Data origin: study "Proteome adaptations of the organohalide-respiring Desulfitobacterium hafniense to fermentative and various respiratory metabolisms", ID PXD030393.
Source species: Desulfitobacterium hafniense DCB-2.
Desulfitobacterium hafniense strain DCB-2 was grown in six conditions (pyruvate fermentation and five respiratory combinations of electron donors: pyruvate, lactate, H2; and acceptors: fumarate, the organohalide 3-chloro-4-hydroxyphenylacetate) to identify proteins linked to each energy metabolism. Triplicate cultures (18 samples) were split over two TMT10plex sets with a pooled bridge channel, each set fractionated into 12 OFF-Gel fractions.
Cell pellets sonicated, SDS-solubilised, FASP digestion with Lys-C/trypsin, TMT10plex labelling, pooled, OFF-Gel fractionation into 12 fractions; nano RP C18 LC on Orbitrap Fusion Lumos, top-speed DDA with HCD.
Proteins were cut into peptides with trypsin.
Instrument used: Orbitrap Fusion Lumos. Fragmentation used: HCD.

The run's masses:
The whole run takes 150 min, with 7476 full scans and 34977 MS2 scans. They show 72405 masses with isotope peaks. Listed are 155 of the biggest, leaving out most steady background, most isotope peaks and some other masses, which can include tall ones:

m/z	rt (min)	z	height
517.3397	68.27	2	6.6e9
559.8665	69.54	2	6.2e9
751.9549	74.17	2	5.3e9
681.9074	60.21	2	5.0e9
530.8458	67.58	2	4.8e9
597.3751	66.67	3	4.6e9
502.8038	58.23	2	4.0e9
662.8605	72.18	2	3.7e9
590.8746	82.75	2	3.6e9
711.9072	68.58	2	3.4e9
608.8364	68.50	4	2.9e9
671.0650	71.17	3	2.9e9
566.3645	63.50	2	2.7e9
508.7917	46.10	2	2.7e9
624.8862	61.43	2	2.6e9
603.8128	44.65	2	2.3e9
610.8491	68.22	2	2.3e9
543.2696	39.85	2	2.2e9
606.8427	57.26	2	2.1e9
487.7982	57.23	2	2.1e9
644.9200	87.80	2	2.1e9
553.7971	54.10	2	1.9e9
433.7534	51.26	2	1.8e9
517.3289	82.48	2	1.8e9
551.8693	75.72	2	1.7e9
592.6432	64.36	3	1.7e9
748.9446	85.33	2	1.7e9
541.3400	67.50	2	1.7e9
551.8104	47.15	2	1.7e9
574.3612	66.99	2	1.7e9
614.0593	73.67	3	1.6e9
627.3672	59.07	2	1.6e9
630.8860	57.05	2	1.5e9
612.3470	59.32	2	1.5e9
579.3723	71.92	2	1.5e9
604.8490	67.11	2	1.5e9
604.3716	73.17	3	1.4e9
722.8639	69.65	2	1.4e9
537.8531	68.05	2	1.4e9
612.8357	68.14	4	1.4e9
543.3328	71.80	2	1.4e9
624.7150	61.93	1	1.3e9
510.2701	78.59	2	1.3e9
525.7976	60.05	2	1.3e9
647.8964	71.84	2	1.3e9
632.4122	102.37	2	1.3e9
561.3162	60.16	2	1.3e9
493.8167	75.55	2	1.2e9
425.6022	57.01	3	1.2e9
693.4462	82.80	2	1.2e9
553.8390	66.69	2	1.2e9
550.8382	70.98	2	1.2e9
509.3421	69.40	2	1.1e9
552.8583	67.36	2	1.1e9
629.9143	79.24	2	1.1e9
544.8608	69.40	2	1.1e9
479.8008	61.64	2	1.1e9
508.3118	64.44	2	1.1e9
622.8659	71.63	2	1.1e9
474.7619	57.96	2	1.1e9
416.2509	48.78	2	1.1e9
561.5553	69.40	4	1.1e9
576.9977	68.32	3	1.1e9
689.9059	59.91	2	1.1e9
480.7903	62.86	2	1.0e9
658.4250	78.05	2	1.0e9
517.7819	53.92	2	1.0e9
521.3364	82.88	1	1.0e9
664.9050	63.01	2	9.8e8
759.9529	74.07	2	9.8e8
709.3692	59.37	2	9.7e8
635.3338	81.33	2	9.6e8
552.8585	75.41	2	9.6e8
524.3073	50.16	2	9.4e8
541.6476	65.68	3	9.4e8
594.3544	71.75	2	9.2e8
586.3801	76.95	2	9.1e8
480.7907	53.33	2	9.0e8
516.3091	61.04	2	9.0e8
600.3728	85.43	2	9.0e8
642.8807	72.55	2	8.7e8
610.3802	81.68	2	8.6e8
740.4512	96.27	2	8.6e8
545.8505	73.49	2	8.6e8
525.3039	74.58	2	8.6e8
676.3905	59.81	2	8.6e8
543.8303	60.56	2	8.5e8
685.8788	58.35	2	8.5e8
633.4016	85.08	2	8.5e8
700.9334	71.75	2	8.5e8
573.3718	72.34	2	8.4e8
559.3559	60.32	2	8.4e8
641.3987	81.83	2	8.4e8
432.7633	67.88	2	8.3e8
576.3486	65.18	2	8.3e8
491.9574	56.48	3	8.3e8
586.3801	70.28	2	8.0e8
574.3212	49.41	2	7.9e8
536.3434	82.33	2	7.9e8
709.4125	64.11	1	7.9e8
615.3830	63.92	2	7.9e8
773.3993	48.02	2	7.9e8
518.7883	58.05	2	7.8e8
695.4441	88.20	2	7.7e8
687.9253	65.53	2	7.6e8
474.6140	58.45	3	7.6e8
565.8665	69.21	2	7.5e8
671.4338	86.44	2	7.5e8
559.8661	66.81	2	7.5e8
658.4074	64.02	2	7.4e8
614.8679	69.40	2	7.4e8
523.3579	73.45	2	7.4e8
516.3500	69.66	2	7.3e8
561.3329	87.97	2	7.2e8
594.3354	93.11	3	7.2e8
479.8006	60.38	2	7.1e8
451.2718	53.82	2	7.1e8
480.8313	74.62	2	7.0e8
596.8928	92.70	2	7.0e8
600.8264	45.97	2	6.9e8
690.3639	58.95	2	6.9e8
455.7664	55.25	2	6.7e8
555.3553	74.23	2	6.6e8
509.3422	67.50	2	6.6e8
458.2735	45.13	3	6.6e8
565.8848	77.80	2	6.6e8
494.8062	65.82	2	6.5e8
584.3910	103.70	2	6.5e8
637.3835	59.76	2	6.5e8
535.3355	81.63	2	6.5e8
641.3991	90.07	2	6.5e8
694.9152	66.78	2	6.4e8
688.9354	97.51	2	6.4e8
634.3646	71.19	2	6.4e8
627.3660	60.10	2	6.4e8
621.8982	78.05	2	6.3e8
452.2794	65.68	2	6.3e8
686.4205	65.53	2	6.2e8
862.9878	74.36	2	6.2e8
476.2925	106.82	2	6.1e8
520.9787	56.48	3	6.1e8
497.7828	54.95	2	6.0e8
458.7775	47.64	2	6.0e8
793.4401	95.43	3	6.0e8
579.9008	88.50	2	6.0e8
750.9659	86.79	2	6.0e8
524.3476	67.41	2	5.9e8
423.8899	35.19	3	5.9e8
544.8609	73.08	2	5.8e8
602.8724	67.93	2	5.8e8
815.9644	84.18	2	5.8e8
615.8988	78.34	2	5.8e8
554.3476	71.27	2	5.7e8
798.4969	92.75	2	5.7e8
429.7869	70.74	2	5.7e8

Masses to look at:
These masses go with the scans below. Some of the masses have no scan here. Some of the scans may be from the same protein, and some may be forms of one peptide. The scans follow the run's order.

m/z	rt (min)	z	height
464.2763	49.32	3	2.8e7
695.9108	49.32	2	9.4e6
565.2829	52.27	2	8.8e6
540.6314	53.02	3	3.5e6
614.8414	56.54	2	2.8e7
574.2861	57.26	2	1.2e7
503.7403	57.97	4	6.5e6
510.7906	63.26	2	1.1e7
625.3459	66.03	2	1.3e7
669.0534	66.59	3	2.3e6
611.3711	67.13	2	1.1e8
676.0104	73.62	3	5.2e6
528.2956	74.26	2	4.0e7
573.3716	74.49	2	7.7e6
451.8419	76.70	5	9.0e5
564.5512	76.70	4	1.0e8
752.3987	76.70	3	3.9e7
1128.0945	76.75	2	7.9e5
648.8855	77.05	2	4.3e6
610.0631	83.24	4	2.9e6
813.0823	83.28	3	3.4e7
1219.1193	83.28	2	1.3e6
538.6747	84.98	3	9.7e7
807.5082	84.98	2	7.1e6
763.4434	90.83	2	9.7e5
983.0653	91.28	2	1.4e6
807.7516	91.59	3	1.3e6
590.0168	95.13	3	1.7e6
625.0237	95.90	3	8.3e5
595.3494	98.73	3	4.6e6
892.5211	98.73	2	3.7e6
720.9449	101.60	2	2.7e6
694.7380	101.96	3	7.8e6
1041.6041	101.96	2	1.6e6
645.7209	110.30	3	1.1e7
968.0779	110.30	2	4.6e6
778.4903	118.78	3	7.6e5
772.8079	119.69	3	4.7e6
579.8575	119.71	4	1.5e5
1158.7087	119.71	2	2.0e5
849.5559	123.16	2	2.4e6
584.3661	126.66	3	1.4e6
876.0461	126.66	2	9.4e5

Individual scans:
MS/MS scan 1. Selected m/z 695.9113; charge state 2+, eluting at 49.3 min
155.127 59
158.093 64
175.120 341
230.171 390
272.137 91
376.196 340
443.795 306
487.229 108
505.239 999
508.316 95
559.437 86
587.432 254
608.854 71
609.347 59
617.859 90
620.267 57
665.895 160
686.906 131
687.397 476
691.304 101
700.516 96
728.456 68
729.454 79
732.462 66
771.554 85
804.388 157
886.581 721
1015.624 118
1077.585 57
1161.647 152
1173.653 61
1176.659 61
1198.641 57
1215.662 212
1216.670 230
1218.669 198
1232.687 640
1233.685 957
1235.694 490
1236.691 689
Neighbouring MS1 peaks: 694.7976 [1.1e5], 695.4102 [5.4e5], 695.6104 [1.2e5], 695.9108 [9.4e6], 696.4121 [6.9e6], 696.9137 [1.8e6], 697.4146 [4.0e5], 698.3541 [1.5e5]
Labelled peaks:
175.120: y1
376.196: y3
505.239: y4
620.267: y5
691.304: y6
804.388: y7
587.432: b1
700.516: b2
771.554: b3
886.581: b4
443.795: b4++
1015.624: b5
508.316: b5++
608.854: b7++
158.093: y1-NH3
272.137: y2-NH3
487.229: y4-H2O
559.437: a1
686.906: prec-H2O++
687.397: prec-NH3++
230.171: intact tag
Sequence: (tmt)-K(tmt)LADESNR
How sure: 0.99
Source protein: Methyl-accepting chemotaxis sensory transducer (Dhaf_4636, B8FXN6)

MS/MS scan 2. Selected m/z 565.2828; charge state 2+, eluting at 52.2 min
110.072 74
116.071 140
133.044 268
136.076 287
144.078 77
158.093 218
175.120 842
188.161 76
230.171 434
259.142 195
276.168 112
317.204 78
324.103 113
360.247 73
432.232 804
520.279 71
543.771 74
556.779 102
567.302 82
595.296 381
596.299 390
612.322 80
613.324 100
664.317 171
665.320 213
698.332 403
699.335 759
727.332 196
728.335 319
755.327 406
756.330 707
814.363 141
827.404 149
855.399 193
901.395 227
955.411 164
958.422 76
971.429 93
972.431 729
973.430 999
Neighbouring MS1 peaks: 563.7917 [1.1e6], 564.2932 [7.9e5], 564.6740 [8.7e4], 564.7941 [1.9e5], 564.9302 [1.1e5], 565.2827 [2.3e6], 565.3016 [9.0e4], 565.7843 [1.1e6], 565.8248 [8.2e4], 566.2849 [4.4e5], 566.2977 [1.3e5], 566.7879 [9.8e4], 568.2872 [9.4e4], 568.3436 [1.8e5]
Labelled peaks:
175.120: y1
276.168: y2
698.332: y5
317.204: b1
432.232: b2
595.296: b3
755.327: b4
158.093: y1-NH3
259.142: y2-NH3
567.302: a3
727.332: a4
133.044: imm C(cam)
136.076: imm Y
230.171: intact tag
Sequence: (tmt)-SDYC(cam)VTR
How sure: 0.99
Source protein: Transcriptional regulator, BadM/Rrf2 family (Dhaf_3582, B8FQR2)

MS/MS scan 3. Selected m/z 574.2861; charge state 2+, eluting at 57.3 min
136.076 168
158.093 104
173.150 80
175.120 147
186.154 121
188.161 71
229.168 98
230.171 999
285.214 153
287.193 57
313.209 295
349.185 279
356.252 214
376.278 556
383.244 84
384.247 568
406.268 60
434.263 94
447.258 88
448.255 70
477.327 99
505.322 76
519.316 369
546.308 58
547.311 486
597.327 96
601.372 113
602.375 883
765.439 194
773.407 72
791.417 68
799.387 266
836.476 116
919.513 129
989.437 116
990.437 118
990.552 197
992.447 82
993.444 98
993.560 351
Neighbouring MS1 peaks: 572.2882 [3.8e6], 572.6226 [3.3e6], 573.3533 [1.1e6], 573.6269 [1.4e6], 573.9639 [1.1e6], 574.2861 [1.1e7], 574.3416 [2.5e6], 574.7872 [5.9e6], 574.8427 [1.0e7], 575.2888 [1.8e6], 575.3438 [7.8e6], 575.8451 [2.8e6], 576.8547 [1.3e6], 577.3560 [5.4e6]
Labelled peaks:
175.120: y1
349.185: y3
287.193: b1
434.263: b2
597.327: b3
799.387: b5
158.093: y1-NH3
406.268: a2
136.076: imm Y
230.171: intact tag
Sequence: (tmt)-GFYSDSSR
How sure: 0.99
Source protein: Methionine aminopeptidase (map, B8FQ36)

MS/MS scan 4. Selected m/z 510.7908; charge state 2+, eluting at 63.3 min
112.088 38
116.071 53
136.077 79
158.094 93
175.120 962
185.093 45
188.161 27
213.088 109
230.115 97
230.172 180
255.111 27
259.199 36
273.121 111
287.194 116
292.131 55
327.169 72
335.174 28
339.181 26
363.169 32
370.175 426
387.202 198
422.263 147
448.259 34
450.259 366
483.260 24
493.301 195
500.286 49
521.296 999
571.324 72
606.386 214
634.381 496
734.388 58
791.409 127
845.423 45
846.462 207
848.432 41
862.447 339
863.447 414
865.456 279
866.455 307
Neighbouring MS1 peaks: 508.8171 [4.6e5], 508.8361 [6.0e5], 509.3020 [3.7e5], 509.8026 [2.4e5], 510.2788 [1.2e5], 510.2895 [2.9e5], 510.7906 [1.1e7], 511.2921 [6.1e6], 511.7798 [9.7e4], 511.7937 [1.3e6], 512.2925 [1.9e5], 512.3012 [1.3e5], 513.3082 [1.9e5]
Labelled peaks:
175.120: y1
387.202: y3
500.286: y4
571.324: y5
734.388: y6
287.194: b1
450.259: b2
521.296: b3
634.381: b4
846.462: b6
158.094: y1-NH3
273.121: y2-NH3
370.175: y3-NH3
483.260: y4-NH3
259.199: a1
422.263: a2
493.301: a3
606.386: a4
185.093: int. PD-CO
213.088: int. PD
112.088: imm R-NH3
136.077: imm Y
230.172: intact tag
Sequence: (tmt)-GYAIPDR
How sure: 0.99
Source protein: Methionine aminopeptidase (map, B8FQ36)

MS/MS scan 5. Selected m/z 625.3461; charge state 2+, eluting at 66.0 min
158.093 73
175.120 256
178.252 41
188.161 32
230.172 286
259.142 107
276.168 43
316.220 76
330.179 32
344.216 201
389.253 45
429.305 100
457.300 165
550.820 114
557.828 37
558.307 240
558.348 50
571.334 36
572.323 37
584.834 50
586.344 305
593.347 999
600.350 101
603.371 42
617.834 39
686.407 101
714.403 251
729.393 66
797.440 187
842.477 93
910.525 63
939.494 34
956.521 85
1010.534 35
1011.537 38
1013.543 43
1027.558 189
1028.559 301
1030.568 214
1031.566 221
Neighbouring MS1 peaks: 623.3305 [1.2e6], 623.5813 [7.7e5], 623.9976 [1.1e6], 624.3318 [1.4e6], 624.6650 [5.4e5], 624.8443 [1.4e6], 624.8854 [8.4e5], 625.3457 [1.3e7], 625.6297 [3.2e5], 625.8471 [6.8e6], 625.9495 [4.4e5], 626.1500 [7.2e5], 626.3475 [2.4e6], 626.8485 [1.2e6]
Labelled peaks:
175.120: y1
276.168: y2
389.253: y3
344.216: b1
457.300: b2
586.344: b3
714.403: b4
158.093: y1-NH3
259.142: y2-NH3
600.350: y5-CH4SO
729.393: y6-CH4SO
842.477: y7-CH4SO
797.440: b5-CH4SO
910.525: b6-CH4SO
956.521: b6-H2O
316.220: a1
429.305: a2
558.348: a3
686.407: a4
593.347: prec-CH4SO++
230.172: intact tag
Sequence: (tmt)-NIEQM(ox)LTR
How sure: 0.99
Source protein: Methyl-accepting chemotaxis sensory transducer (Dhaf_4636, B8FXN6)

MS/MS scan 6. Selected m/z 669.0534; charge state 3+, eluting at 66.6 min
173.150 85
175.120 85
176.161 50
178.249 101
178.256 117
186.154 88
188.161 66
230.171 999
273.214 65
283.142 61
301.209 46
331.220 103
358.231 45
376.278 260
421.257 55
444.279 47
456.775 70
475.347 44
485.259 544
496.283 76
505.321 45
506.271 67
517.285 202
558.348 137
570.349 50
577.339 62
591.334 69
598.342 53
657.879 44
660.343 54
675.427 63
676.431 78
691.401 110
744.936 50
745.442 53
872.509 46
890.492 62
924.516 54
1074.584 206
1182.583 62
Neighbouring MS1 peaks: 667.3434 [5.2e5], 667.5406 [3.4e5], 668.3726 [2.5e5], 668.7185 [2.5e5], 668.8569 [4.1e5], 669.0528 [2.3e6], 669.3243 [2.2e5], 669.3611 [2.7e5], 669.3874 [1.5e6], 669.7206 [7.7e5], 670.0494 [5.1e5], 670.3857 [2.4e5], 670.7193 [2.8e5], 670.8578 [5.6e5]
Labelled peaks:
376.278: y1
505.321: y2
691.401: y3
890.492: y5
1074.584: y7
744.936: y9++
331.220: b1
517.285: b3
657.879: b9++
230.171: intact tag
745.442: y9++ isotope
Sequence: (tmt)-TADGK(tmt)PSAQWEK(tmt)
How sure: 0.99
Source protein: Methionine aminopeptidase (map, B8FQ36)

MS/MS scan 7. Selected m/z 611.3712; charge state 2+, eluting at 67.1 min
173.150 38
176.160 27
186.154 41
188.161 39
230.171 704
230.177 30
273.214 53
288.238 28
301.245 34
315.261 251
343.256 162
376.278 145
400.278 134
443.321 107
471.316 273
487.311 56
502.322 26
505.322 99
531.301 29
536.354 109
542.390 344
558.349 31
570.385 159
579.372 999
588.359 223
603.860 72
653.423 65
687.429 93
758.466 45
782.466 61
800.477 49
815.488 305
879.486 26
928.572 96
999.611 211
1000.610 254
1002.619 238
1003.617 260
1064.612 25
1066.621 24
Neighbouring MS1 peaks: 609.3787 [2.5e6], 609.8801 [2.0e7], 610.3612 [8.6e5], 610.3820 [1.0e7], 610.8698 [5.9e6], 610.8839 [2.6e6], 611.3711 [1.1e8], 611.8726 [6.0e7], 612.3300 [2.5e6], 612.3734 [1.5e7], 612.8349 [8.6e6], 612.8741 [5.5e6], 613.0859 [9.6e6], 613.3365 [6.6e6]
Labelled peaks:
376.278: y1
505.322: y2
879.486: y6
343.256: b1
400.278: b2
471.316: b3
570.385: b4
487.311: y2-H2O
588.359: y3-CH4SO
687.429: y4-CH4SO
758.466: y5-CH4SO
815.488: y6-CH4SO
653.423: b5-CH4SO
782.466: b6-CH4SO
315.261: a1
443.321: a3
542.390: a4
579.372: prec-CH4SO++
230.171: intact tag
Sequence: (tmt)-IGAVM(ox)EK(tmt)
How sure: 0.99
Source protein: Putative signal transduction protein with CBS domains (Dhaf_2578, B8FV96)

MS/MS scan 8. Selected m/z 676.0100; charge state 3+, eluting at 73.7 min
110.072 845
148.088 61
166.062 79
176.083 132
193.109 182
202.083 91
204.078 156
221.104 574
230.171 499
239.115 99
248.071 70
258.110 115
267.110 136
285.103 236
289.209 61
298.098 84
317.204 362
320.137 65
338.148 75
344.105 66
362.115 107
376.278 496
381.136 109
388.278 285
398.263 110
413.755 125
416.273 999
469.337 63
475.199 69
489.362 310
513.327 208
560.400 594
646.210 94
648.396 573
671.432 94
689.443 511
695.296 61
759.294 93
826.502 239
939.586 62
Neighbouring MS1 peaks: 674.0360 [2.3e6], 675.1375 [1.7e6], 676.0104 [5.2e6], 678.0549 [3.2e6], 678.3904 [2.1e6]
Labelled peaks:
376.278: y1
489.362: y2
560.400: y3
689.443: y4
826.502: y5
413.755: y5++
939.586: y6
285.103: b2
646.210: b5
759.294: b6
671.432: y4-H2O
221.104: b2-CH4SO
381.136: b3-CH4SO
695.296: b6-CH4SO
202.083: int. SN
239.115: int. HE-CO
248.071: int. C(cam)S
258.110: int. AAD
267.110: int. HE
298.098: int. HC(cam)
320.137: int. HEA-H2O
338.148: int. HEA
344.105: int. C(cam)SN-H2O
362.115: int. C(cam)SN
475.199: int. C(cam)SNL
110.072: imm H
230.171: intact tag
Sequence: M(ox)HC(cam)SNLAADALHEAIK(tmt)
How sure: 0.90
Alternative assignments: MH(ox)C(cam)SNLAADALHEAIK(tmt), probability 0.10
The peaks do not settle the modification site.
Source protein: FeS cluster assembly scaffold protein NifU (Dhaf_3580, B8FQR0)

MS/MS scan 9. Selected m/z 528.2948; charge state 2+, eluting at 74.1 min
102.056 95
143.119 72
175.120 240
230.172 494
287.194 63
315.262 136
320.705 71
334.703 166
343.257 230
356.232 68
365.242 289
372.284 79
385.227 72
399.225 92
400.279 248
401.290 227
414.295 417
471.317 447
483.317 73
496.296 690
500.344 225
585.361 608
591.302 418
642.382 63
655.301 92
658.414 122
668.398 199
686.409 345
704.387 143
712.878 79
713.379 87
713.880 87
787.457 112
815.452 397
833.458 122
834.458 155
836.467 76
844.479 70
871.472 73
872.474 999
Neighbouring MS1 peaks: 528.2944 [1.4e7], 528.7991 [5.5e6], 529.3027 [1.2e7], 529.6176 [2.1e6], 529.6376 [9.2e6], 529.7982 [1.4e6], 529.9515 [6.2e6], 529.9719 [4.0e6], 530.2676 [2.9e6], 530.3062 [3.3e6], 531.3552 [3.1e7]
Labelled peaks: no ion series assigned
Sequence: no reliable match

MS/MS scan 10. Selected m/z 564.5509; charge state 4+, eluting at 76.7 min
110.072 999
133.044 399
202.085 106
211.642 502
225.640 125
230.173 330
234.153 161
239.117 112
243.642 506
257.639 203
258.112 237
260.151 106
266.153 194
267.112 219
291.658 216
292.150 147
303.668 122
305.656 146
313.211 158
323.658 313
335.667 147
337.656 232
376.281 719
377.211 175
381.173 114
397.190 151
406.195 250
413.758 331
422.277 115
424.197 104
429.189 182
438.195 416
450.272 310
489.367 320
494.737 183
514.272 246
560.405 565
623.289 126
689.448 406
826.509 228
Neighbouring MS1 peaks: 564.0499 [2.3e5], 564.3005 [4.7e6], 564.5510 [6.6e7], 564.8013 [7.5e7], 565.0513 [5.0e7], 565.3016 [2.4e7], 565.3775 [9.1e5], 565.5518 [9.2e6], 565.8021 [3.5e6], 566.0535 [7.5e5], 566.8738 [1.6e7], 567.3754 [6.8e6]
Against scan 8, this peptide measures about 229.17 Da heavier. The peaks in common include that scan's y1, y2, y3, y4, y5 and y5++. Moved by the same mass: scan 8's b2 to 514.272.
Labelled peaks:
376.281: y1
489.367: y2
560.405: y3
689.448: y4
826.509: y5
413.758: y5++
377.211: b1
514.272: b2
257.639: b2++
337.656: b3++
381.173: b4++
438.195: b5++
494.737: b6++
623.289: b9++
450.272: b2-CH4SO
429.189: b5-H2O++
202.085: int. SN
239.117: int. HE-CO
258.112: int. AAD
267.112: int. HE
110.072: imm H
133.044: imm C(cam)
230.173: intact tag
Sequence: (tmt)-M(ox)HC(cam)SNLAADALHEAIK(tmt)
How sure: 0.99
Source protein: FeS cluster assembly scaffold protein NifU (Dhaf_3580, B8FQR0)

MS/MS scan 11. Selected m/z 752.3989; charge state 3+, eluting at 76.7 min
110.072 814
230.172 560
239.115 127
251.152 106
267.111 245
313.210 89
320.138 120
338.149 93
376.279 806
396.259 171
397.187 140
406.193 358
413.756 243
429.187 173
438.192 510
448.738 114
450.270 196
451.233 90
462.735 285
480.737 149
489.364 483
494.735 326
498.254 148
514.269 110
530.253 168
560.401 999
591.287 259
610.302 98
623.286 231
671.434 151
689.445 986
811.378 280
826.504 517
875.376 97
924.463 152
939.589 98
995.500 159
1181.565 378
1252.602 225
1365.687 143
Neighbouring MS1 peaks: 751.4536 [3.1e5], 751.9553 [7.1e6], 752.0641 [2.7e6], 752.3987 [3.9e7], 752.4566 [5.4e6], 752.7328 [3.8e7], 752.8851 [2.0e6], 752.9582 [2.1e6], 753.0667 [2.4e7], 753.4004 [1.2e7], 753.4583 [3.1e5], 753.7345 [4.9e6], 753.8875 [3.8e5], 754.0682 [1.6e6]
The same neutral mass as scan 10, in a different charge state and at about the same time. Recurring here: scan 10's b6++, b9++, y1, y2, y3, y4, y5 and y5++.
Labelled peaks:
376.279: y1
489.364: y2
560.401: y3
689.445: y4
826.504: y5
413.756: y5++
939.589: y6
514.269: b2
875.376: b5
438.192: b5++
494.735: b6++
530.253: b7++
623.286: b9++
671.434: y4-H2O
450.270: b2-CH4SO
610.302: b3-CH4SO
811.378: b5-CH4SO
429.187: b5-H2O++
924.463: b6-CH4SO
995.500: b7-CH4SO
1181.565: b9-CH4SO
1252.602: b10-CH4SO
1365.687: b11-CH4SO
239.115: int. HE-CO
251.152: int. LH
267.111: int. HE
320.138: int. HEA-H2O
338.149: int. HEA
451.233: int. ALHE
110.072: imm H
230.172: intact tag
Sequence: (tmt)-M(ox)HC(cam)SNLAADALHEAIK(tmt)
How sure: 0.99
Source protein: FeS cluster assembly scaffold protein NifU (Dhaf_3580, B8FQR0)

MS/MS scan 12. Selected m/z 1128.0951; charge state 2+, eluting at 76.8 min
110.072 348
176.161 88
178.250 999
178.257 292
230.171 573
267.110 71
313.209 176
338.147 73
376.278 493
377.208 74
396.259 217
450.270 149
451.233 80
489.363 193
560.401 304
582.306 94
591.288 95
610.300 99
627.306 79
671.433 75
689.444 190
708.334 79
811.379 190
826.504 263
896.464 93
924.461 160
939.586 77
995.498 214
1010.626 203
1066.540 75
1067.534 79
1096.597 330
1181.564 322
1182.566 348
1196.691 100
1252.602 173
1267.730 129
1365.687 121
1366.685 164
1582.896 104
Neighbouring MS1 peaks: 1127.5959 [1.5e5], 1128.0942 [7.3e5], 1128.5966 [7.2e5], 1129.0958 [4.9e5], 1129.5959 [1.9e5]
The same neutral mass as scan 11, in a different charge state and at about the same time. Recurring here: scan 11's y1, y2, y3, y4, y5 and y6.
Labelled peaks:
376.278: y1
489.363: y2
560.401: y3
689.444: y4
826.504: y5
939.586: y6
1010.626: y7
1196.691: y9
1267.730: y10
377.208: b1
671.433: y4-H2O
450.270: b2-CH4SO
610.300: b3-CH4SO
811.379: b5-CH4SO
924.461: b6-CH4SO
995.498: b7-CH4SO
1066.540: b8-CH4SO
1181.564: b9-CH4SO
1252.602: b10-CH4SO
1365.687: b11-CH4SO
338.147: int. HEA
451.233: int. ALHE
110.072: imm H
230.171: intact tag
1067.534: b8-CH4SO isotope
1182.566: b9-CH4SO isotope
1366.685: b11-CH4SO isotope
Sequence: (tmt)-M(ox)HC(cam)SNLAADALHEAIK(tmt)
How sure: 0.99
Source protein: FeS cluster assembly scaffold protein NifU (Dhaf_3580, B8FQR0)

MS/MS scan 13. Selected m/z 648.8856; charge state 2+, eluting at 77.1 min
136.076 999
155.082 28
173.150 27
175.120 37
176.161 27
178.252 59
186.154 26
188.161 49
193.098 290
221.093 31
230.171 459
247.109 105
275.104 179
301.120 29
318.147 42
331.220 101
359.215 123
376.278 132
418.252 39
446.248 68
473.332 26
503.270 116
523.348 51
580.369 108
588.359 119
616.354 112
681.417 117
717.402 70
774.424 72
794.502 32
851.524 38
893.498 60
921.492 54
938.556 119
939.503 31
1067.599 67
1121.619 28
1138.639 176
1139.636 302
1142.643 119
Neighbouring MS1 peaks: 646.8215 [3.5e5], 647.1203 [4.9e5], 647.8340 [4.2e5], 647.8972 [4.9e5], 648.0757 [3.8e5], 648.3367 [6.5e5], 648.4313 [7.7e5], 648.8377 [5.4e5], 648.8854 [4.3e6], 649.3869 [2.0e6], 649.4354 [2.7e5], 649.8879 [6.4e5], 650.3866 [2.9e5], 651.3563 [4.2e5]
Labelled peaks:
376.278: y1
523.348: y2
580.369: y3
681.417: y4
794.502: y5
851.524: y6
938.556: y7
359.215: b1
446.248: b2
503.270: b3
616.354: b4
717.402: b5
774.424: b6
921.492: b7
331.220: a1
418.252: a2
588.359: a4
893.498: a7
230.171: intact tag
Sequence: (tmt)-ESGLTGFK(tmt)
How sure: 0.99
Source protein: Cobalamin B12-binding domain protein (Dhaf_1107, B8FZU3)

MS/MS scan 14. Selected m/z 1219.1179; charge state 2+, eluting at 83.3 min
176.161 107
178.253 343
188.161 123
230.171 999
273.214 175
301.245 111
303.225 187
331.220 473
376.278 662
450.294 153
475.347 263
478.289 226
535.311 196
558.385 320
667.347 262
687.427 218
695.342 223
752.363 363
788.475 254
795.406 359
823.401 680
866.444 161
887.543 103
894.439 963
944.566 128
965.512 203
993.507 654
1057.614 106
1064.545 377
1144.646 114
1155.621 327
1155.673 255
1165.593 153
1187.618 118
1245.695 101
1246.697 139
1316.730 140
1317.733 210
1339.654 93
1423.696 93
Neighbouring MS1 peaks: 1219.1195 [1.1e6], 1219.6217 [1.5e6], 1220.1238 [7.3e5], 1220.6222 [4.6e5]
Labelled peaks:
376.278: y1
475.347: y2
331.220: b1
478.289: b2
535.311: b3
695.342: b4
752.363: b5
823.401: b6
894.439: b7
993.507: b8
1064.545: b9
1165.593: b10
1339.654: b12
558.385: y3-CH4SO
687.427: y4-CH4SO
788.475: y5-CH4SO
887.543: y6-CH4SO
303.225: a1
450.294: a2
667.347: a4
795.406: a6
866.444: a7
965.512: a8
230.171: intact tag
Sequence: (tmt)-TFGC(cam)GAAVATSSM(ox)VTEM(ox)VK(tmt)
How sure: 0.99
Source protein: FeS cluster assembly scaffold protein NifU (Dhaf_3580, B8FQR0)

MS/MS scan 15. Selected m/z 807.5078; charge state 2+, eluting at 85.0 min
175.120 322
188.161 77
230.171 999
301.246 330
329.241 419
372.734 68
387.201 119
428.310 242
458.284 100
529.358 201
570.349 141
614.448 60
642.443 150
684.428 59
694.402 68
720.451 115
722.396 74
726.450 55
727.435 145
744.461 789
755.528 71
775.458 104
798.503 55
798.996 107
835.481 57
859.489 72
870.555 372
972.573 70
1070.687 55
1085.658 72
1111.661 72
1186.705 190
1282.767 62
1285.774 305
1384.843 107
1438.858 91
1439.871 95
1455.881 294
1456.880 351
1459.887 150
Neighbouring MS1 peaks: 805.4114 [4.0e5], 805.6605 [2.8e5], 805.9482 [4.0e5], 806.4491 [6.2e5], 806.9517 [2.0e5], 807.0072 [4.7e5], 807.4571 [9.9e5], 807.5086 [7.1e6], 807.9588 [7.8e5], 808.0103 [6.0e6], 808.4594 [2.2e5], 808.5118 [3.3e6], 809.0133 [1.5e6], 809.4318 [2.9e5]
Labelled peaks:
175.120: y1
387.201: y3
744.461: y4
859.489: y5
972.573: y6
1085.658: y7
1186.705: y8
1285.774: y9
329.241: b1
428.310: b2
529.358: b3
642.443: b4
755.528: b5
870.555: b6
720.451: b9++
726.450: y4-H2O
727.435: y4-NH3
301.246: a1
614.448: a4
798.503: prec-H2O++
798.996: prec-NH3++
570.349: int. DK(tmt)P
230.171: intact tag
Sequence: (tmt)-VVTLLDK(tmt)PDR
How sure: 0.99
Source protein: Hypoxanthine phosphoribosyltransferase (Dhaf_1437, B8FNW6)

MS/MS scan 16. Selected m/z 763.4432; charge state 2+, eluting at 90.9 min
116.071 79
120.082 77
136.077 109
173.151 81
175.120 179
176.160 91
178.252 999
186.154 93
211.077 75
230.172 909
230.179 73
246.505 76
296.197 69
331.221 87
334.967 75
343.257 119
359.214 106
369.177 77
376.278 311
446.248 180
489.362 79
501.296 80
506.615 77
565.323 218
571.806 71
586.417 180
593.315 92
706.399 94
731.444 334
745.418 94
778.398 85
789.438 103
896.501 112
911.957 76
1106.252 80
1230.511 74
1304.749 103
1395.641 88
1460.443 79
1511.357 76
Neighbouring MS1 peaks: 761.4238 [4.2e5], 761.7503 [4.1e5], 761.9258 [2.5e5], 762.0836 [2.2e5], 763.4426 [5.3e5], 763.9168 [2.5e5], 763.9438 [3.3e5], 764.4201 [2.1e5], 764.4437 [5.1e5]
Labelled peaks:
376.278: y1
489.362: y2
586.417: y3
359.214: b1
446.248: b2
593.315: b3
706.399: b4
789.438: b5-CH4SO
331.221: a1
565.323: a3
731.444: prec-CH4SO++
120.082: imm F
230.172: intact tag
Sequence: (tmt)-ESFLM(ox)SPIK(tmt)
How sure: 0.95
Source protein: Uncharacterized protein (Dhaf_3800, B8FRQ6)

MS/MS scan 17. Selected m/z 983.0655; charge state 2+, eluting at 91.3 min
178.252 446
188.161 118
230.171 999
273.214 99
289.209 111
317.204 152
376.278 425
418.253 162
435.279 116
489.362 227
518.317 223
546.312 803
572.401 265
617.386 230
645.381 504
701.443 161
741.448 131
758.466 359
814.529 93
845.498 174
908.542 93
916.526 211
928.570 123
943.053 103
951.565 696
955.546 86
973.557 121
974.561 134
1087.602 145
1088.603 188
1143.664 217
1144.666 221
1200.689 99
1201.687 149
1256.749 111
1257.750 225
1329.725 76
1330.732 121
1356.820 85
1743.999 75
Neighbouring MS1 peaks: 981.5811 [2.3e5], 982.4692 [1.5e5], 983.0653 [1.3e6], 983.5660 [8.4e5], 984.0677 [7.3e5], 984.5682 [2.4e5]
Labelled peaks:
376.278: y1
489.362: y2
317.204: b1
418.253: b2
546.312: b3
645.381: b4
758.466: b5
845.498: b6
973.557: b7
1087.602: b8
1200.689: b9
1329.725: b10
572.401: y3-CH4SO
701.443: y4-CH4SO
814.529: y5-CH4SO
928.570: y6-CH4SO
1143.664: y8-CH4SO
1256.749: y9-CH4SO
955.546: b7-H2O
289.209: a1
518.317: a3
617.386: a4
230.171: intact tag
974.561: b7 isotope
1088.603: b8 isotope
1144.666: y8-CH4SO isotope
1330.732: b10 isotope
Sequence: (tmt)-STQVLSQNLEM(ox)LK(tmt)
How sure: 0.99
Source protein: Methyl-accepting chemotaxis sensory transducer (Dhaf_4636, B8FXN6)

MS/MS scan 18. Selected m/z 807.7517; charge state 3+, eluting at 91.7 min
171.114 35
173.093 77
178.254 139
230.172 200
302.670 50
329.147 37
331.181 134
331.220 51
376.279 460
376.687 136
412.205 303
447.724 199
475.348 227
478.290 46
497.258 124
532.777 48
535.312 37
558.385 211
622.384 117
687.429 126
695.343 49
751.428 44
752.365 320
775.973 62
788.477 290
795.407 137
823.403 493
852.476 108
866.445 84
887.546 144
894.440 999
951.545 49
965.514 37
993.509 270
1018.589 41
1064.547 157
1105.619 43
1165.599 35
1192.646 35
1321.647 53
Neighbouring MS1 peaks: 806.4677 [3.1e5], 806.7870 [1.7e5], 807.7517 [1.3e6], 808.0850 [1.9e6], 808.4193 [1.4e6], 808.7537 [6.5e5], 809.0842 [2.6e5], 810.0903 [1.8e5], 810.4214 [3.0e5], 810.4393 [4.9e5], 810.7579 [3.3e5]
Compared with scan 14, this peptide measures about 15.99 Da lighter. Recurring here: that scan's b5, b6, b7, b8, b9, b10, y1 and y2.
Labelled peaks:
376.279: y1
475.348: y2
622.384: y3
751.428: y4
852.476: y5
951.545: y6
331.220: b1
478.290: b2
535.312: b3
695.343: b4
752.365: b5
823.403: b6
894.440: b7
993.509: b8
1064.547: b9
1165.599: b10
558.385: y3-CH4SO
687.429: y4-CH4SO
788.477: y5-CH4SO
887.546: y6-CH4SO
1018.589: y7-CH4SO
1105.619: y8-CH4SO
1192.646: y9-CH4SO
1321.647: b12-H2O
795.407: a6
866.445: a7
965.514: a8
171.114: int. AV
173.093: int. AT
230.172: intact tag
Sequence: (tmt)-TFGC(cam)GAAVATSSMVTEM(ox)VK(tmt)
How sure: 0.99
Source protein: FeS cluster assembly scaffold protein NifU (Dhaf_3580, B8FQR0)

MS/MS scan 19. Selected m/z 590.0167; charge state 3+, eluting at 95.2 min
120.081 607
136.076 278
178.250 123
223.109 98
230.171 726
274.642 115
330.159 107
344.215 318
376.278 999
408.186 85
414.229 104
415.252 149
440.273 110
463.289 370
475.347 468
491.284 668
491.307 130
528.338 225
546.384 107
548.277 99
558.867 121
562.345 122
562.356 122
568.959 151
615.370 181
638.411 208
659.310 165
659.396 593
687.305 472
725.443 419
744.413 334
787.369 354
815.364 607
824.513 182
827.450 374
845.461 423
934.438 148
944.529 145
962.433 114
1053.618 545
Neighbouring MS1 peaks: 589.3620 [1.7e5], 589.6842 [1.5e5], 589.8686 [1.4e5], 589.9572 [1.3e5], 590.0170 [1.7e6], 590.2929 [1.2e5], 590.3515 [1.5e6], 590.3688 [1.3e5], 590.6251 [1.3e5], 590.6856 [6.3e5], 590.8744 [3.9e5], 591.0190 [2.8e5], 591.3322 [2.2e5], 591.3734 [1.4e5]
Labelled peaks:
376.278: y1
475.347: y2
638.411: y3
725.443: y4
824.513: y5
415.252: b2
528.338: b3
615.370: b4
744.413: b5
845.461: b6
944.529: b7
827.450: b6-H2O
136.076: imm Y
230.171: intact tag
Sequence: (tmt)-ANLSETVVSYVK(tmt)
How sure: 0.98
Source protein: Transcriptional regulator, GntR family (Dhaf_1564, B8FP89)

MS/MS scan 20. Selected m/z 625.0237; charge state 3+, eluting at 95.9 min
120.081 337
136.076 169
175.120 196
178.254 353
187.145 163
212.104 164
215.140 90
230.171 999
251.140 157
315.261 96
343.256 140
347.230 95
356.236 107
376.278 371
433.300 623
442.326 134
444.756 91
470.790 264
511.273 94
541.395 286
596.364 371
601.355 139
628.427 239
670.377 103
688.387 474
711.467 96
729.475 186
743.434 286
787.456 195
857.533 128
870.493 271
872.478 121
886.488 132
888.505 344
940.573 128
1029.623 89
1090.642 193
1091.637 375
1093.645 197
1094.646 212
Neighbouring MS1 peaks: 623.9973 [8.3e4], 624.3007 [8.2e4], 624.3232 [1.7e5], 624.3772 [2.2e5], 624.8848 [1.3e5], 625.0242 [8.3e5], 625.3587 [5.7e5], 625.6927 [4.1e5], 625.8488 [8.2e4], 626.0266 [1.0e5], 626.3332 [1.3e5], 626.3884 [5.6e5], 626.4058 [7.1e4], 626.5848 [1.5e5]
Labelled peaks:
376.278: y1
433.300: y2
596.364: y3
743.434: y4
872.478: y5
343.256: b1
601.355: b4
688.387: b5
787.456: b6
888.505: b7
670.377: b5-H2O
870.493: b7-H2O
315.261: a1
187.145: int. TI-CO
215.140: int. TI
120.081: imm F
136.076: imm Y
230.171: intact tag
Sequence: (tmt)-ISNGSVTIEFYGK(tmt)
How sure: 0.99
Source protein: VanW family protein (Dhaf_4437, B8FVP0)

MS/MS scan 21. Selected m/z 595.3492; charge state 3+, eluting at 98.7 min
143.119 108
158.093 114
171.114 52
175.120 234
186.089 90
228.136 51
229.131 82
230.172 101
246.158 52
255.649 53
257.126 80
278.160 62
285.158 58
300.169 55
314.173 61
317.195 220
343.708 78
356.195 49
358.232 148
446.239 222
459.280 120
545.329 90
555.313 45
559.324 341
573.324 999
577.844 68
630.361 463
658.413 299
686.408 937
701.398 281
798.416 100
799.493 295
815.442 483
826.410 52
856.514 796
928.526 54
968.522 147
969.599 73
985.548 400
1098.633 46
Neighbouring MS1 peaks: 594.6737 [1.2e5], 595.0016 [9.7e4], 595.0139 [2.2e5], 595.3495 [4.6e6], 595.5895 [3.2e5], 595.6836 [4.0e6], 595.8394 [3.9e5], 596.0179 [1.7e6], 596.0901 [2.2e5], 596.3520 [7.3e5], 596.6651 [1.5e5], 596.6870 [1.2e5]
Labelled peaks:
175.120: y1
246.158: y2
317.195: y3
446.239: y4
559.324: y5
630.361: y6
701.398: y7
815.442: y8
928.526: y9
985.548: y10
1098.633: y11
358.232: b1
459.280: b2
573.324: b3
686.408: b4
799.493: b5
856.514: b6
969.599: b7
158.093: y1-NH3
229.131: y2-NH3
300.169: y3-NH3
798.416: y8-NH3
968.522: y10-NH3
555.313: b3-H2O
545.329: a3
658.413: a4
143.119: int. LG-CO
171.114: int. LG
186.089: int. NA
228.136: int. NL
257.126: int. NAA
285.158: int. GLN
314.173: int. AIE
356.195: int. GLNA
230.172: intact tag
Sequence: (tmt)-QTNLLGLNAAIEAAR
How sure: 0.99
Source protein: Methyl-accepting chemotaxis sensory transducer (Dhaf_4636, B8FXN6)

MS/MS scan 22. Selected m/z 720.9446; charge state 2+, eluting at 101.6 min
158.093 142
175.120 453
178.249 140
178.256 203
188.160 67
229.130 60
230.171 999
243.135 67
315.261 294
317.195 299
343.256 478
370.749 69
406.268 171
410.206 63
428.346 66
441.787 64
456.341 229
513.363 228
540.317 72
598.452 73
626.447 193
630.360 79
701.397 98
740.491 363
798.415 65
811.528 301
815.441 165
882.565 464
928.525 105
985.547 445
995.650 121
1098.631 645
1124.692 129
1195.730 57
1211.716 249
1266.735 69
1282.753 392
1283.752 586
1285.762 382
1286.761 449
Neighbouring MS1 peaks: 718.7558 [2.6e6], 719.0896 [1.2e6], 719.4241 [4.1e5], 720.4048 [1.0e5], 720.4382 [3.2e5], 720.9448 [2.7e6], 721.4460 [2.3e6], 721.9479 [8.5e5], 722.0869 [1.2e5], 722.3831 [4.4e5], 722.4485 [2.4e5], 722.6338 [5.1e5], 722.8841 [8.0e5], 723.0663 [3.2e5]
Relative to scan 21, the neutral mass is about 343.15 Da lighter. The peaks in common include that scan's y1, y3, y6, y7, y8, y9, y10 and y11. Moved by the same mass: scan 21's b4 to 343.256 (b1 here), b5 to 456.341 (b2 here), b6 to 513.363 (b3 here), b7 to 626.447 (b4 here).
Labelled peaks:
175.120: y1
317.195: y3
630.360: y6
701.397: y7
815.441: y8
928.525: y9
985.547: y10
1098.631: y11
343.256: b1
456.341: b2
513.363: b3
626.447: b4
740.491: b5
811.528: b6
882.565: b7
995.650: b8
1124.692: b9
1195.730: b10
158.093: y1-NH3
229.130: y2-NH3
798.415: y8-NH3
315.261: a1
428.346: a2
598.452: a4
243.135: int. IE
230.171: intact tag
Sequence: (tmt)-LLGLNAAIEAAR
How sure: 0.99
Source protein: Methyl-accepting chemotaxis sensory transducer (Dhaf_4636, B8FXN6)

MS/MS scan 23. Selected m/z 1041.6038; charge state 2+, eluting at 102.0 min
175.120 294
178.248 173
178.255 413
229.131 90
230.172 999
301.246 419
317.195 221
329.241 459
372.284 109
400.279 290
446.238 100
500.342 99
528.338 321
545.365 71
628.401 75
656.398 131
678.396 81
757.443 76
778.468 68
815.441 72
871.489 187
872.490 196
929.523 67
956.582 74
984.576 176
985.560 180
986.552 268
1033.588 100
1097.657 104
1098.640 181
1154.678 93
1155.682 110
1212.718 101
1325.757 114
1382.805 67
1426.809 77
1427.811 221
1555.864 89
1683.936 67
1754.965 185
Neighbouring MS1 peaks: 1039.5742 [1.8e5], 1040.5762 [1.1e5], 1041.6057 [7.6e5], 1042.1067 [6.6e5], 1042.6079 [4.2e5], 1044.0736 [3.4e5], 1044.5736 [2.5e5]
Relative to scan 21, the neutral mass is about 298.17 Da heavier. The peaks in common include that scan's y1, y3, y4, y8 and y11. Shifted by that mass: scan 21's b1 to 656.398 (b4 here), b2 to 757.443 (b5 here), b3 to 871.489 (b6 here), b4 to 984.576 (b7 here), b5 to 1097.657 (b8 here).
Labelled peaks:
175.120: y1
317.195: y3
446.238: y4
815.441: y8
1098.640: y11
1325.757: y13
1426.809: y14
329.241: b1
400.279: b2
528.338: b3
656.398: b4
757.443: b5
871.489: b6
984.576: b7
1097.657: b8
1154.678: b9
229.131: y2-NH3
301.246: a1
372.284: a2
500.342: a3
628.401: a4
956.582: a7
230.172: intact tag
872.490: b6 isotope
1155.682: b9 isotope
Sequence: (tmt)-VAQQTNLLGLNAAIEAAR
How sure: 0.99
Source protein: Methyl-accepting chemotaxis sensory transducer (Dhaf_4636, B8FXN6)

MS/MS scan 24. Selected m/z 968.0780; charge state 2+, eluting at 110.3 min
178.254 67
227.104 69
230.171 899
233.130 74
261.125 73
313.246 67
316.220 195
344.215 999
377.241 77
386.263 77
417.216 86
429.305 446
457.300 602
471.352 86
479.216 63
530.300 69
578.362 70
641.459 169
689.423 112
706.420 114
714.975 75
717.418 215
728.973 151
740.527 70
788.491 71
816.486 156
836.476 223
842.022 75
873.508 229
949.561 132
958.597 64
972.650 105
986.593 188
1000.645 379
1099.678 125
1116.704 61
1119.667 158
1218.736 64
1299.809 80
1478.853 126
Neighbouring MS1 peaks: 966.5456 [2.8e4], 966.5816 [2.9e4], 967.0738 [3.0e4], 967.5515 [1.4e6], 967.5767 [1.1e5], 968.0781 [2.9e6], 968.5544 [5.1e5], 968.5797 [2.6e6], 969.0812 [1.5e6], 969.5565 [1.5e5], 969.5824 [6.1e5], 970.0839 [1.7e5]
Labelled peaks:
479.216: y4
836.476: y5
949.561: y6
1119.667: y8
1218.736: y9
1478.853: y11
344.215: b1
457.300: b2
717.418: b4
816.486: b5
873.508: b6
986.593: b7
1099.678: b8
728.973: b9++
842.022: b11++
316.220: a1
429.305: a2
689.423: a4
788.491: a5
958.597: a7
227.104: int. PE
233.130: int. PY-CO
261.125: int. PY
417.216: int. PYVG
471.352: int. LK(tmt)
530.300: int. PYVGI
641.459: int. GILK(tmt)
230.171: intact tag
Sequence: (tmt)-NLPYVGILK(tmt)PEAY
How sure: 0.99
Source protein: Hypoxanthine phosphoribosyltransferase (Dhaf_1437, B8FNW6)

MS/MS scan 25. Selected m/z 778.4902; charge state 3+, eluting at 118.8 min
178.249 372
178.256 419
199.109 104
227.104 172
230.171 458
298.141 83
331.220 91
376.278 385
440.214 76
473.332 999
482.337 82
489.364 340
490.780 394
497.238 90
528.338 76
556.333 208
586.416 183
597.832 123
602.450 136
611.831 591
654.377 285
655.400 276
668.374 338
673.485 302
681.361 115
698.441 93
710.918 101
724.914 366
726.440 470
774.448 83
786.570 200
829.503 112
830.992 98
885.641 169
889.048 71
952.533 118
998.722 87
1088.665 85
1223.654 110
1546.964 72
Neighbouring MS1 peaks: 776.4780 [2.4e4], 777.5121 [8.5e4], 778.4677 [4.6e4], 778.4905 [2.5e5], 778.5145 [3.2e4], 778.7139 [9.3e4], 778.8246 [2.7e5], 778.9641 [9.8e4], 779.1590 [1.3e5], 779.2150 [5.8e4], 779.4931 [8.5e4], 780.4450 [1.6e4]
Labelled peaks:
376.278: y1
489.364: y2
602.450: y3
673.485: y4
786.570: y5
885.641: y6
998.722: y7
490.780: b4++
611.831: b6++
668.374: b7++
724.914: b8++
774.448: b9++
830.992: b10++
230.171: intact tag
Sequence: (tmt)-DYK(tmt)DQNLLVLAILK(tmt)
How sure: 0.99
Source protein: Hypoxanthine phosphoribosyltransferase (Dhaf_1437, B8FNW6)

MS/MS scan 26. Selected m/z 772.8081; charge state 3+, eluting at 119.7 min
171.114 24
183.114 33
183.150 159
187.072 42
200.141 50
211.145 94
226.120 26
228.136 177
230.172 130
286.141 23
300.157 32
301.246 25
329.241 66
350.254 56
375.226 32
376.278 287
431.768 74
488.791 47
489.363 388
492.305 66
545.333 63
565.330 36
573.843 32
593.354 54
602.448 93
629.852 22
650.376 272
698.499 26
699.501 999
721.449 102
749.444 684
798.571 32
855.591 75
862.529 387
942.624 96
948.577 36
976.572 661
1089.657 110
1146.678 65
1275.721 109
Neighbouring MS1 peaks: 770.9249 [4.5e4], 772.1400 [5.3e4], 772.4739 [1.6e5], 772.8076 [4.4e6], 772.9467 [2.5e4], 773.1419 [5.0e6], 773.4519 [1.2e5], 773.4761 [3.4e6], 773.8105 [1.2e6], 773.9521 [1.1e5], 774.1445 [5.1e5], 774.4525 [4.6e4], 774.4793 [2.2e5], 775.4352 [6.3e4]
Labelled peaks:
376.278: y1
489.363: y2
602.448: y3
699.501: y4
350.254: y4++
798.571: y5
855.591: y6
942.624: y7
329.241: b1
492.305: b2
593.354: b3
650.376: b4
749.444: b5
862.529: b6
976.572: b7
1089.657: b8
1146.678: b9
1275.721: b10
301.246: a1
721.449: a5
948.577: a7
171.114: int. IG
183.150: int. PI-CO
187.072: int. GE
200.141: int. LN-CO
211.145: int. PI
228.136: int. LN
286.141: int. GEV
300.157: int. IGE
230.172: intact tag
Sequence: (tmt)-VYTGVLNIGEVSGVPIIK(tmt)
How sure: 0.99
Source protein: 4Fe-4S ferredoxin iron-sulfur binding domain protein (Dhaf_1983, B8FRA8)

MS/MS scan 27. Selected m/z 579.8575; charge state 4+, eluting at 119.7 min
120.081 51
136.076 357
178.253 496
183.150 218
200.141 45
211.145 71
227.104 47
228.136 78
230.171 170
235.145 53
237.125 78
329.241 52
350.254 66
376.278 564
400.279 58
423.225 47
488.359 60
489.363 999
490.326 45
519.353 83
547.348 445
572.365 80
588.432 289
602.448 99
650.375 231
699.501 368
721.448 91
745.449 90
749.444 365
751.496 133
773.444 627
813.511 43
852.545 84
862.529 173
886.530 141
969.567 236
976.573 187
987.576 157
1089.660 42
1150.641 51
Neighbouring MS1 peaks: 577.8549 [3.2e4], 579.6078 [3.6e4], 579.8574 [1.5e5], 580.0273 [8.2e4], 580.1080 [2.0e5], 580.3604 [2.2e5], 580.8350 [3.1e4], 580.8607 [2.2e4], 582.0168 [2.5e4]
Same neutral mass as scan 26, at another charge and at about the same time. Recurring here: scan 26's b6, b7, b8, y1, y2, y3, y4 and y4++.
Labelled peaks:
376.278: y1
489.363: y2
602.448: y3
699.501: y4
350.254: y4++
329.241: b1
650.375: b4
749.444: b5
862.529: b6
976.573: b7
1089.660: b8
721.448: a5
183.150: int. PI-CO
200.141: int. LN-CO
211.145: int. PI
228.136: int. LN
136.076: imm Y
230.171: intact tag
Sequence: (tmt)-VYTGVLNIGEVSGVPIIK(tmt)
How sure: 0.99
Source protein: 4Fe-4S ferredoxin iron-sulfur binding domain protein (Dhaf_1983, B8FRA8)

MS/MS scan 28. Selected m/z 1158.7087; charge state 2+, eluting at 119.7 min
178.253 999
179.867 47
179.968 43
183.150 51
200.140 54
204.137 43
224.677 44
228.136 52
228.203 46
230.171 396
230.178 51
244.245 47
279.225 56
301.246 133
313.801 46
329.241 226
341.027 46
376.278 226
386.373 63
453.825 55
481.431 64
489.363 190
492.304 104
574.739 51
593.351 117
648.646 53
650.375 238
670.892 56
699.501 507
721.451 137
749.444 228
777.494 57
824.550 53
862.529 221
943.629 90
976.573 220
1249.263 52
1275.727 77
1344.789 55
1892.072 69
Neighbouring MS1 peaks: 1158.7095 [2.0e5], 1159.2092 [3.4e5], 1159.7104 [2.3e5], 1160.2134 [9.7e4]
The same neutral mass as scan 26, in a different charge state and at about the same time. Recurring here: that scan's b4, b5, b6, b7, b10, y1, y2 and y4.
Labelled peaks:
376.278: y1
489.363: y2
699.501: y4
329.241: b1
492.304: b2
593.351: b3
650.375: b4
749.444: b5
862.529: b6
976.573: b7
1275.727: b10
301.246: a1
721.451: a5
200.140: int. LN-CO
228.136: int. LN
230.171: intact tag
Sequence: (tmt)-VYTGVLNIGEVSGVPIIK(tmt)
How sure: 0.99
Source protein: 4Fe-4S ferredoxin iron-sulfur binding domain protein (Dhaf_1983, B8FRA8)

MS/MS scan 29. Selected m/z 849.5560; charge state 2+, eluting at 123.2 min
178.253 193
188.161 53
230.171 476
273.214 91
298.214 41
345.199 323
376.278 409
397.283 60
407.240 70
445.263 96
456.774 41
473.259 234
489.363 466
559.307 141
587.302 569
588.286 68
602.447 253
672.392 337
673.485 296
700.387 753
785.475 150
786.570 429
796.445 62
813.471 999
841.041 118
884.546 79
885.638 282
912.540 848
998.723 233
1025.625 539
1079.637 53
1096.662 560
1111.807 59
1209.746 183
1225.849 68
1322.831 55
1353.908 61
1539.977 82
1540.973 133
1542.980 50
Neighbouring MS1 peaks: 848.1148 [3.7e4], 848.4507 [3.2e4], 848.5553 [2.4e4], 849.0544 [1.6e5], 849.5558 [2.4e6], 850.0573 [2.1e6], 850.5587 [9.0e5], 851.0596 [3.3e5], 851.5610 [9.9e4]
Relative to scan 25, this peptide measures about 635.35 Da lighter. Recurring here: that scan's y1, y2, y3, y4, y5, y6 and y7.
Labelled peaks:
376.278: y1
489.363: y2
602.447: y3
673.485: y4
786.570: y5
885.638: y6
998.723: y7
1111.807: y8
1225.849: y9
1353.908: y10
345.199: b1
473.259: b2
587.302: b3
700.387: b4
813.471: b5
912.540: b6
1025.625: b7
1096.662: b8
1209.746: b9
1322.831: b10
796.445: b5-NH3
1079.637: b8-NH3
445.263: a2
559.307: a3
672.392: a4
785.475: a5
884.546: a6
841.041: prec-NH3++
298.214: int. LAI
397.283: int. LVLA
230.171: intact tag
Sequence: (tmt)-DQNLLVLAILK(tmt)
How sure: 0.99
Source protein: Hypoxanthine phosphoribosyltransferase (Dhaf_1437, B8FNW6)

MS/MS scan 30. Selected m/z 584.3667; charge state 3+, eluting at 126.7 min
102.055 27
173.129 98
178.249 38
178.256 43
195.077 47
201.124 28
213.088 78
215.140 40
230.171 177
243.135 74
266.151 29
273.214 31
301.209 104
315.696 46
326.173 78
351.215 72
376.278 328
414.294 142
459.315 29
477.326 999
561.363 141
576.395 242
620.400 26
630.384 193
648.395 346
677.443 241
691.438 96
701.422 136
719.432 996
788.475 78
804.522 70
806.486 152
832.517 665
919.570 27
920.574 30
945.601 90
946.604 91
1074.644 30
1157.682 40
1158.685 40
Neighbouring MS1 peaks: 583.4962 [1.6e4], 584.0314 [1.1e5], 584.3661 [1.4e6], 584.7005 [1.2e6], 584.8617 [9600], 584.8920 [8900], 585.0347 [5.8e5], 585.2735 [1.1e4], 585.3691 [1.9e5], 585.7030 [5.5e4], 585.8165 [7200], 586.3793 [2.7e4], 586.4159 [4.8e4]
Labelled peaks:
376.278: y1
477.326: y2
576.395: y3
677.443: y4
806.486: y5
919.570: y6
301.209: b1
414.294: b2
561.363: b3
648.395: b4
719.432: b5
832.517: b6
945.601: b7
1074.644: b8
459.315: y2-H2O
788.475: y5-H2O
630.384: b4-H2O
701.422: b5-H2O
1157.682: b9-H2O
273.214: a1
620.400: a4
691.438: a5
804.522: a6
173.129: int. TV-CO
201.124: int. TV
215.140: int. LE-CO
243.135: int. LE
102.055: imm E
230.171: intact tag
920.574: y6 isotope
946.604: b7 isotope
1158.685: b9-H2O isotope
Sequence: (tmt)-ALFSALLETVTK(tmt)
How sure: 0.99
Source protein: 4Fe-4S ferredoxin iron-sulfur binding domain protein (Dhaf_1983, B8FRA8)

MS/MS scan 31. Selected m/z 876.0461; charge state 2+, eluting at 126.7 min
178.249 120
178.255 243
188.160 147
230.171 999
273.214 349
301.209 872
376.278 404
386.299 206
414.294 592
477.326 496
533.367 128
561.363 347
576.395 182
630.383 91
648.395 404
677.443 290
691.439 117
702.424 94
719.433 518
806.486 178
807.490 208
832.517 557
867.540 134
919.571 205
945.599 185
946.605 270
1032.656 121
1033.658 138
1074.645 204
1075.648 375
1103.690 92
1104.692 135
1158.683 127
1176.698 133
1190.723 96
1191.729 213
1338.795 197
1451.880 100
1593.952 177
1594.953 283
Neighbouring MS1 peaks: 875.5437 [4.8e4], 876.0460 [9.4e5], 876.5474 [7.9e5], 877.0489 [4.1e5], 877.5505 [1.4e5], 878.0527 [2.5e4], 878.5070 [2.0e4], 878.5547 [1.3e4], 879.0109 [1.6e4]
The same neutral mass as scan 30, in a different charge state and at about the same time. The peaks in common include scan 30's b7, b8, y1, y2, y3, y4, y5 and y6.
Labelled peaks:
376.278: y1
477.326: y2
576.395: y3
677.443: y4
806.486: y5
919.571: y6
1032.656: y7
1103.690: y8
1190.723: y9
301.209: b1
414.294: b2
561.363: b3
648.395: b4
719.433: b5
832.517: b6
945.599: b7
1074.645: b8
630.383: b4-H2O
273.214: a1
386.299: a2
533.367: a3
691.439: a5
230.171: intact tag
1033.658: y7 isotope
Sequence: (tmt)-ALFSALLETVTK(tmt)
How sure: 0.99
Source protein: 4Fe-4S ferredoxin iron-sulfur binding domain protein (Dhaf_1983, B8FRA8)

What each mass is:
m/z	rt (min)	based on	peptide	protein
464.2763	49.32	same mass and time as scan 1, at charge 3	(tmt)-K(tmt)LADESNR	Methyl-accepting chemotaxis sensory transducer (B8FXN6)
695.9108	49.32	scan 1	(tmt)-K(tmt)LADESNR	Methyl-accepting chemotaxis sensory transducer (B8FXN6)
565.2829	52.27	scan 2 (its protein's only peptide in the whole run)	(tmt)-SDYC(cam)VTR	Transcriptional regulator, BadM/Rrf2 family (B8FQR2) (rests on one peptide)
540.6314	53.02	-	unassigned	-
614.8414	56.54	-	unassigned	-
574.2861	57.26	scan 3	(tmt)-GFYSDSSR	map
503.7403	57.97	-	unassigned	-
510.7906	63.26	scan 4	(tmt)-GYAIPDR	map
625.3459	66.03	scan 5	(tmt)-NIEQM(ox)LTR	Methyl-accepting chemotaxis sensory transducer (B8FXN6)
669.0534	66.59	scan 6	(tmt)-TADGK(tmt)PSAQWEK(tmt)	map
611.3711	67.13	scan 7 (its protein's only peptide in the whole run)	(tmt)-IGAVM(ox)EK(tmt)	Putative signal transduction protein with CBS domains (B8FV96) (rests on one peptide)
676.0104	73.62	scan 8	M(ox)HC(cam)SNLAADALHEAIK(tmt) (site uncertain)	FeS cluster assembly scaffold protein NifU (B8FQR0)
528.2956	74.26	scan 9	unassigned	-
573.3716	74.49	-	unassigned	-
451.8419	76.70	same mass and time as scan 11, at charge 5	(tmt)-M(ox)HC(cam)SNLAADALHEAIK(tmt)	FeS cluster assembly scaffold protein NifU (B8FQR0)
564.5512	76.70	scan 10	(tmt)-M(ox)HC(cam)SNLAADALHEAIK(tmt)	FeS cluster assembly scaffold protein NifU (B8FQR0)
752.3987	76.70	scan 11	(tmt)-M(ox)HC(cam)SNLAADALHEAIK(tmt)	FeS cluster assembly scaffold protein NifU (B8FQR0)
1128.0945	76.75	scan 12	(tmt)-M(ox)HC(cam)SNLAADALHEAIK(tmt)	FeS cluster assembly scaffold protein NifU (B8FQR0)
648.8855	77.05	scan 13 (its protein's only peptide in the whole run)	(tmt)-ESGLTGFK(tmt)	Cobalamin B12-binding domain protein (B8FZU3) (rests on one peptide)
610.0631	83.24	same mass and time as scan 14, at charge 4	(tmt)-TFGC(cam)GAAVATSSM(ox)VTEM(ox)VK(tmt)	FeS cluster assembly scaffold protein NifU (B8FQR0)
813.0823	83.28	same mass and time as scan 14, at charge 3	(tmt)-TFGC(cam)GAAVATSSM(ox)VTEM(ox)VK(tmt)	FeS cluster assembly scaffold protein NifU (B8FQR0)
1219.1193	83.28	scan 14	(tmt)-TFGC(cam)GAAVATSSM(ox)VTEM(ox)VK(tmt)	FeS cluster assembly scaffold protein NifU (B8FQR0)
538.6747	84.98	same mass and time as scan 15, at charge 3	(tmt)-VVTLLDK(tmt)PDR	Hypoxanthine phosphoribosyltransferase (B8FNW6)
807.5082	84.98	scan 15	(tmt)-VVTLLDK(tmt)PDR	Hypoxanthine phosphoribosyltransferase (B8FNW6)
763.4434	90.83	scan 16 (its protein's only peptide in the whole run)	(tmt)-ESFLM(ox)SPIK(tmt)	Uncharacterized protein (B8FRQ6) (rests on one peptide)
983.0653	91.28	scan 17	(tmt)-STQVLSQNLEM(ox)LK(tmt)	Methyl-accepting chemotaxis sensory transducer (B8FXN6)
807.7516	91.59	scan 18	(tmt)-TFGC(cam)GAAVATSSMVTEM(ox)VK(tmt)	FeS cluster assembly scaffold protein NifU (B8FQR0)
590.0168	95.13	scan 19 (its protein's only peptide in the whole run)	(tmt)-ANLSETVVSYVK(tmt)	Transcriptional regulator, GntR family (B8FP89) (rests on one peptide)
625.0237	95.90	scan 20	(tmt)-ISNGSVTIEFYGK(tmt)	VanW family protein (B8FVP0)
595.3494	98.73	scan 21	(tmt)-QTNLLGLNAAIEAAR	Methyl-accepting chemotaxis sensory transducer (B8FXN6)
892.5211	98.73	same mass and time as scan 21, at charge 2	(tmt)-QTNLLGLNAAIEAAR	Methyl-accepting chemotaxis sensory transducer (B8FXN6)
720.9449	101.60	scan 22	(tmt)-LLGLNAAIEAAR	Methyl-accepting chemotaxis sensory transducer (B8FXN6)
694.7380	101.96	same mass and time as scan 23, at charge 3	(tmt)-VAQQTNLLGLNAAIEAAR	Methyl-accepting chemotaxis sensory transducer (B8FXN6)
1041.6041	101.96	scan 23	(tmt)-VAQQTNLLGLNAAIEAAR	Methyl-accepting chemotaxis sensory transducer (B8FXN6)
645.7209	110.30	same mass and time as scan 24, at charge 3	(tmt)-NLPYVGILK(tmt)PEAY	Hypoxanthine phosphoribosyltransferase (B8FNW6)
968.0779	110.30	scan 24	(tmt)-NLPYVGILK(tmt)PEAY	Hypoxanthine phosphoribosyltransferase (B8FNW6)
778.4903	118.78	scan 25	(tmt)-DYK(tmt)DQNLLVLAILK(tmt)	Hypoxanthine phosphoribosyltransferase (B8FNW6)
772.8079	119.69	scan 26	(tmt)-VYTGVLNIGEVSGVPIIK(tmt)	4Fe-4S ferredoxin iron-sulfur binding domain protein (B8FRA8)
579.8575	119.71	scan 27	(tmt)-VYTGVLNIGEVSGVPIIK(tmt)	4Fe-4S ferredoxin iron-sulfur binding domain protein (B8FRA8)
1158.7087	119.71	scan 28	(tmt)-VYTGVLNIGEVSGVPIIK(tmt)	4Fe-4S ferredoxin iron-sulfur binding domain protein (B8FRA8)
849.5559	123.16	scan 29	(tmt)-DQNLLVLAILK(tmt)	Hypoxanthine phosphoribosyltransferase (B8FNW6)
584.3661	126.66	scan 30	(tmt)-ALFSALLETVTK(tmt)	4Fe-4S ferredoxin iron-sulfur binding domain protein (B8FRA8)
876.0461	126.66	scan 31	(tmt)-ALFSALLETVTK(tmt)	4Fe-4S ferredoxin iron-sulfur binding domain protein (B8FRA8)

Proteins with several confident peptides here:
- Scans 1, 5, 17, 21, 22 and 23: 6 peptides of Methyl-accepting chemotaxis sensory transducer (Dhaf_4636, B8FXN6). These scans cover residues 257-274, 291-298, 302-309 and 334-346 of its 356 residues.
- Scans 3, 4 and 6: 3 peptides of Methionine aminopeptidase (map, B8FQ36). These scans cover residues 37-43, 144-151 and 266-277 of its 291 residues.
- Scans 8, 10, 11, 12, 14 and 18: 2 peptides of FeS cluster assembly scaffold protein NifU (Dhaf_3580, B8FQR0). These scans cover residues 55-73 and 100-115 of its 124 residues.
- Scans 15, 24, 25 and 29: 4 peptides of Hypoxanthine phosphoribosyltransferase (Dhaf_1437, B8FNW6). These scans cover residues 29-42, 124-133 and 165-177 of its 181 residues.
- Scans 26, 27, 28, 30 and 31: 2 peptides of 4Fe-4S ferredoxin iron-sulfur binding domain protein (Dhaf_1983, B8FRA8). These scans cover residues 130-147 and 270-281 of its 291 residues.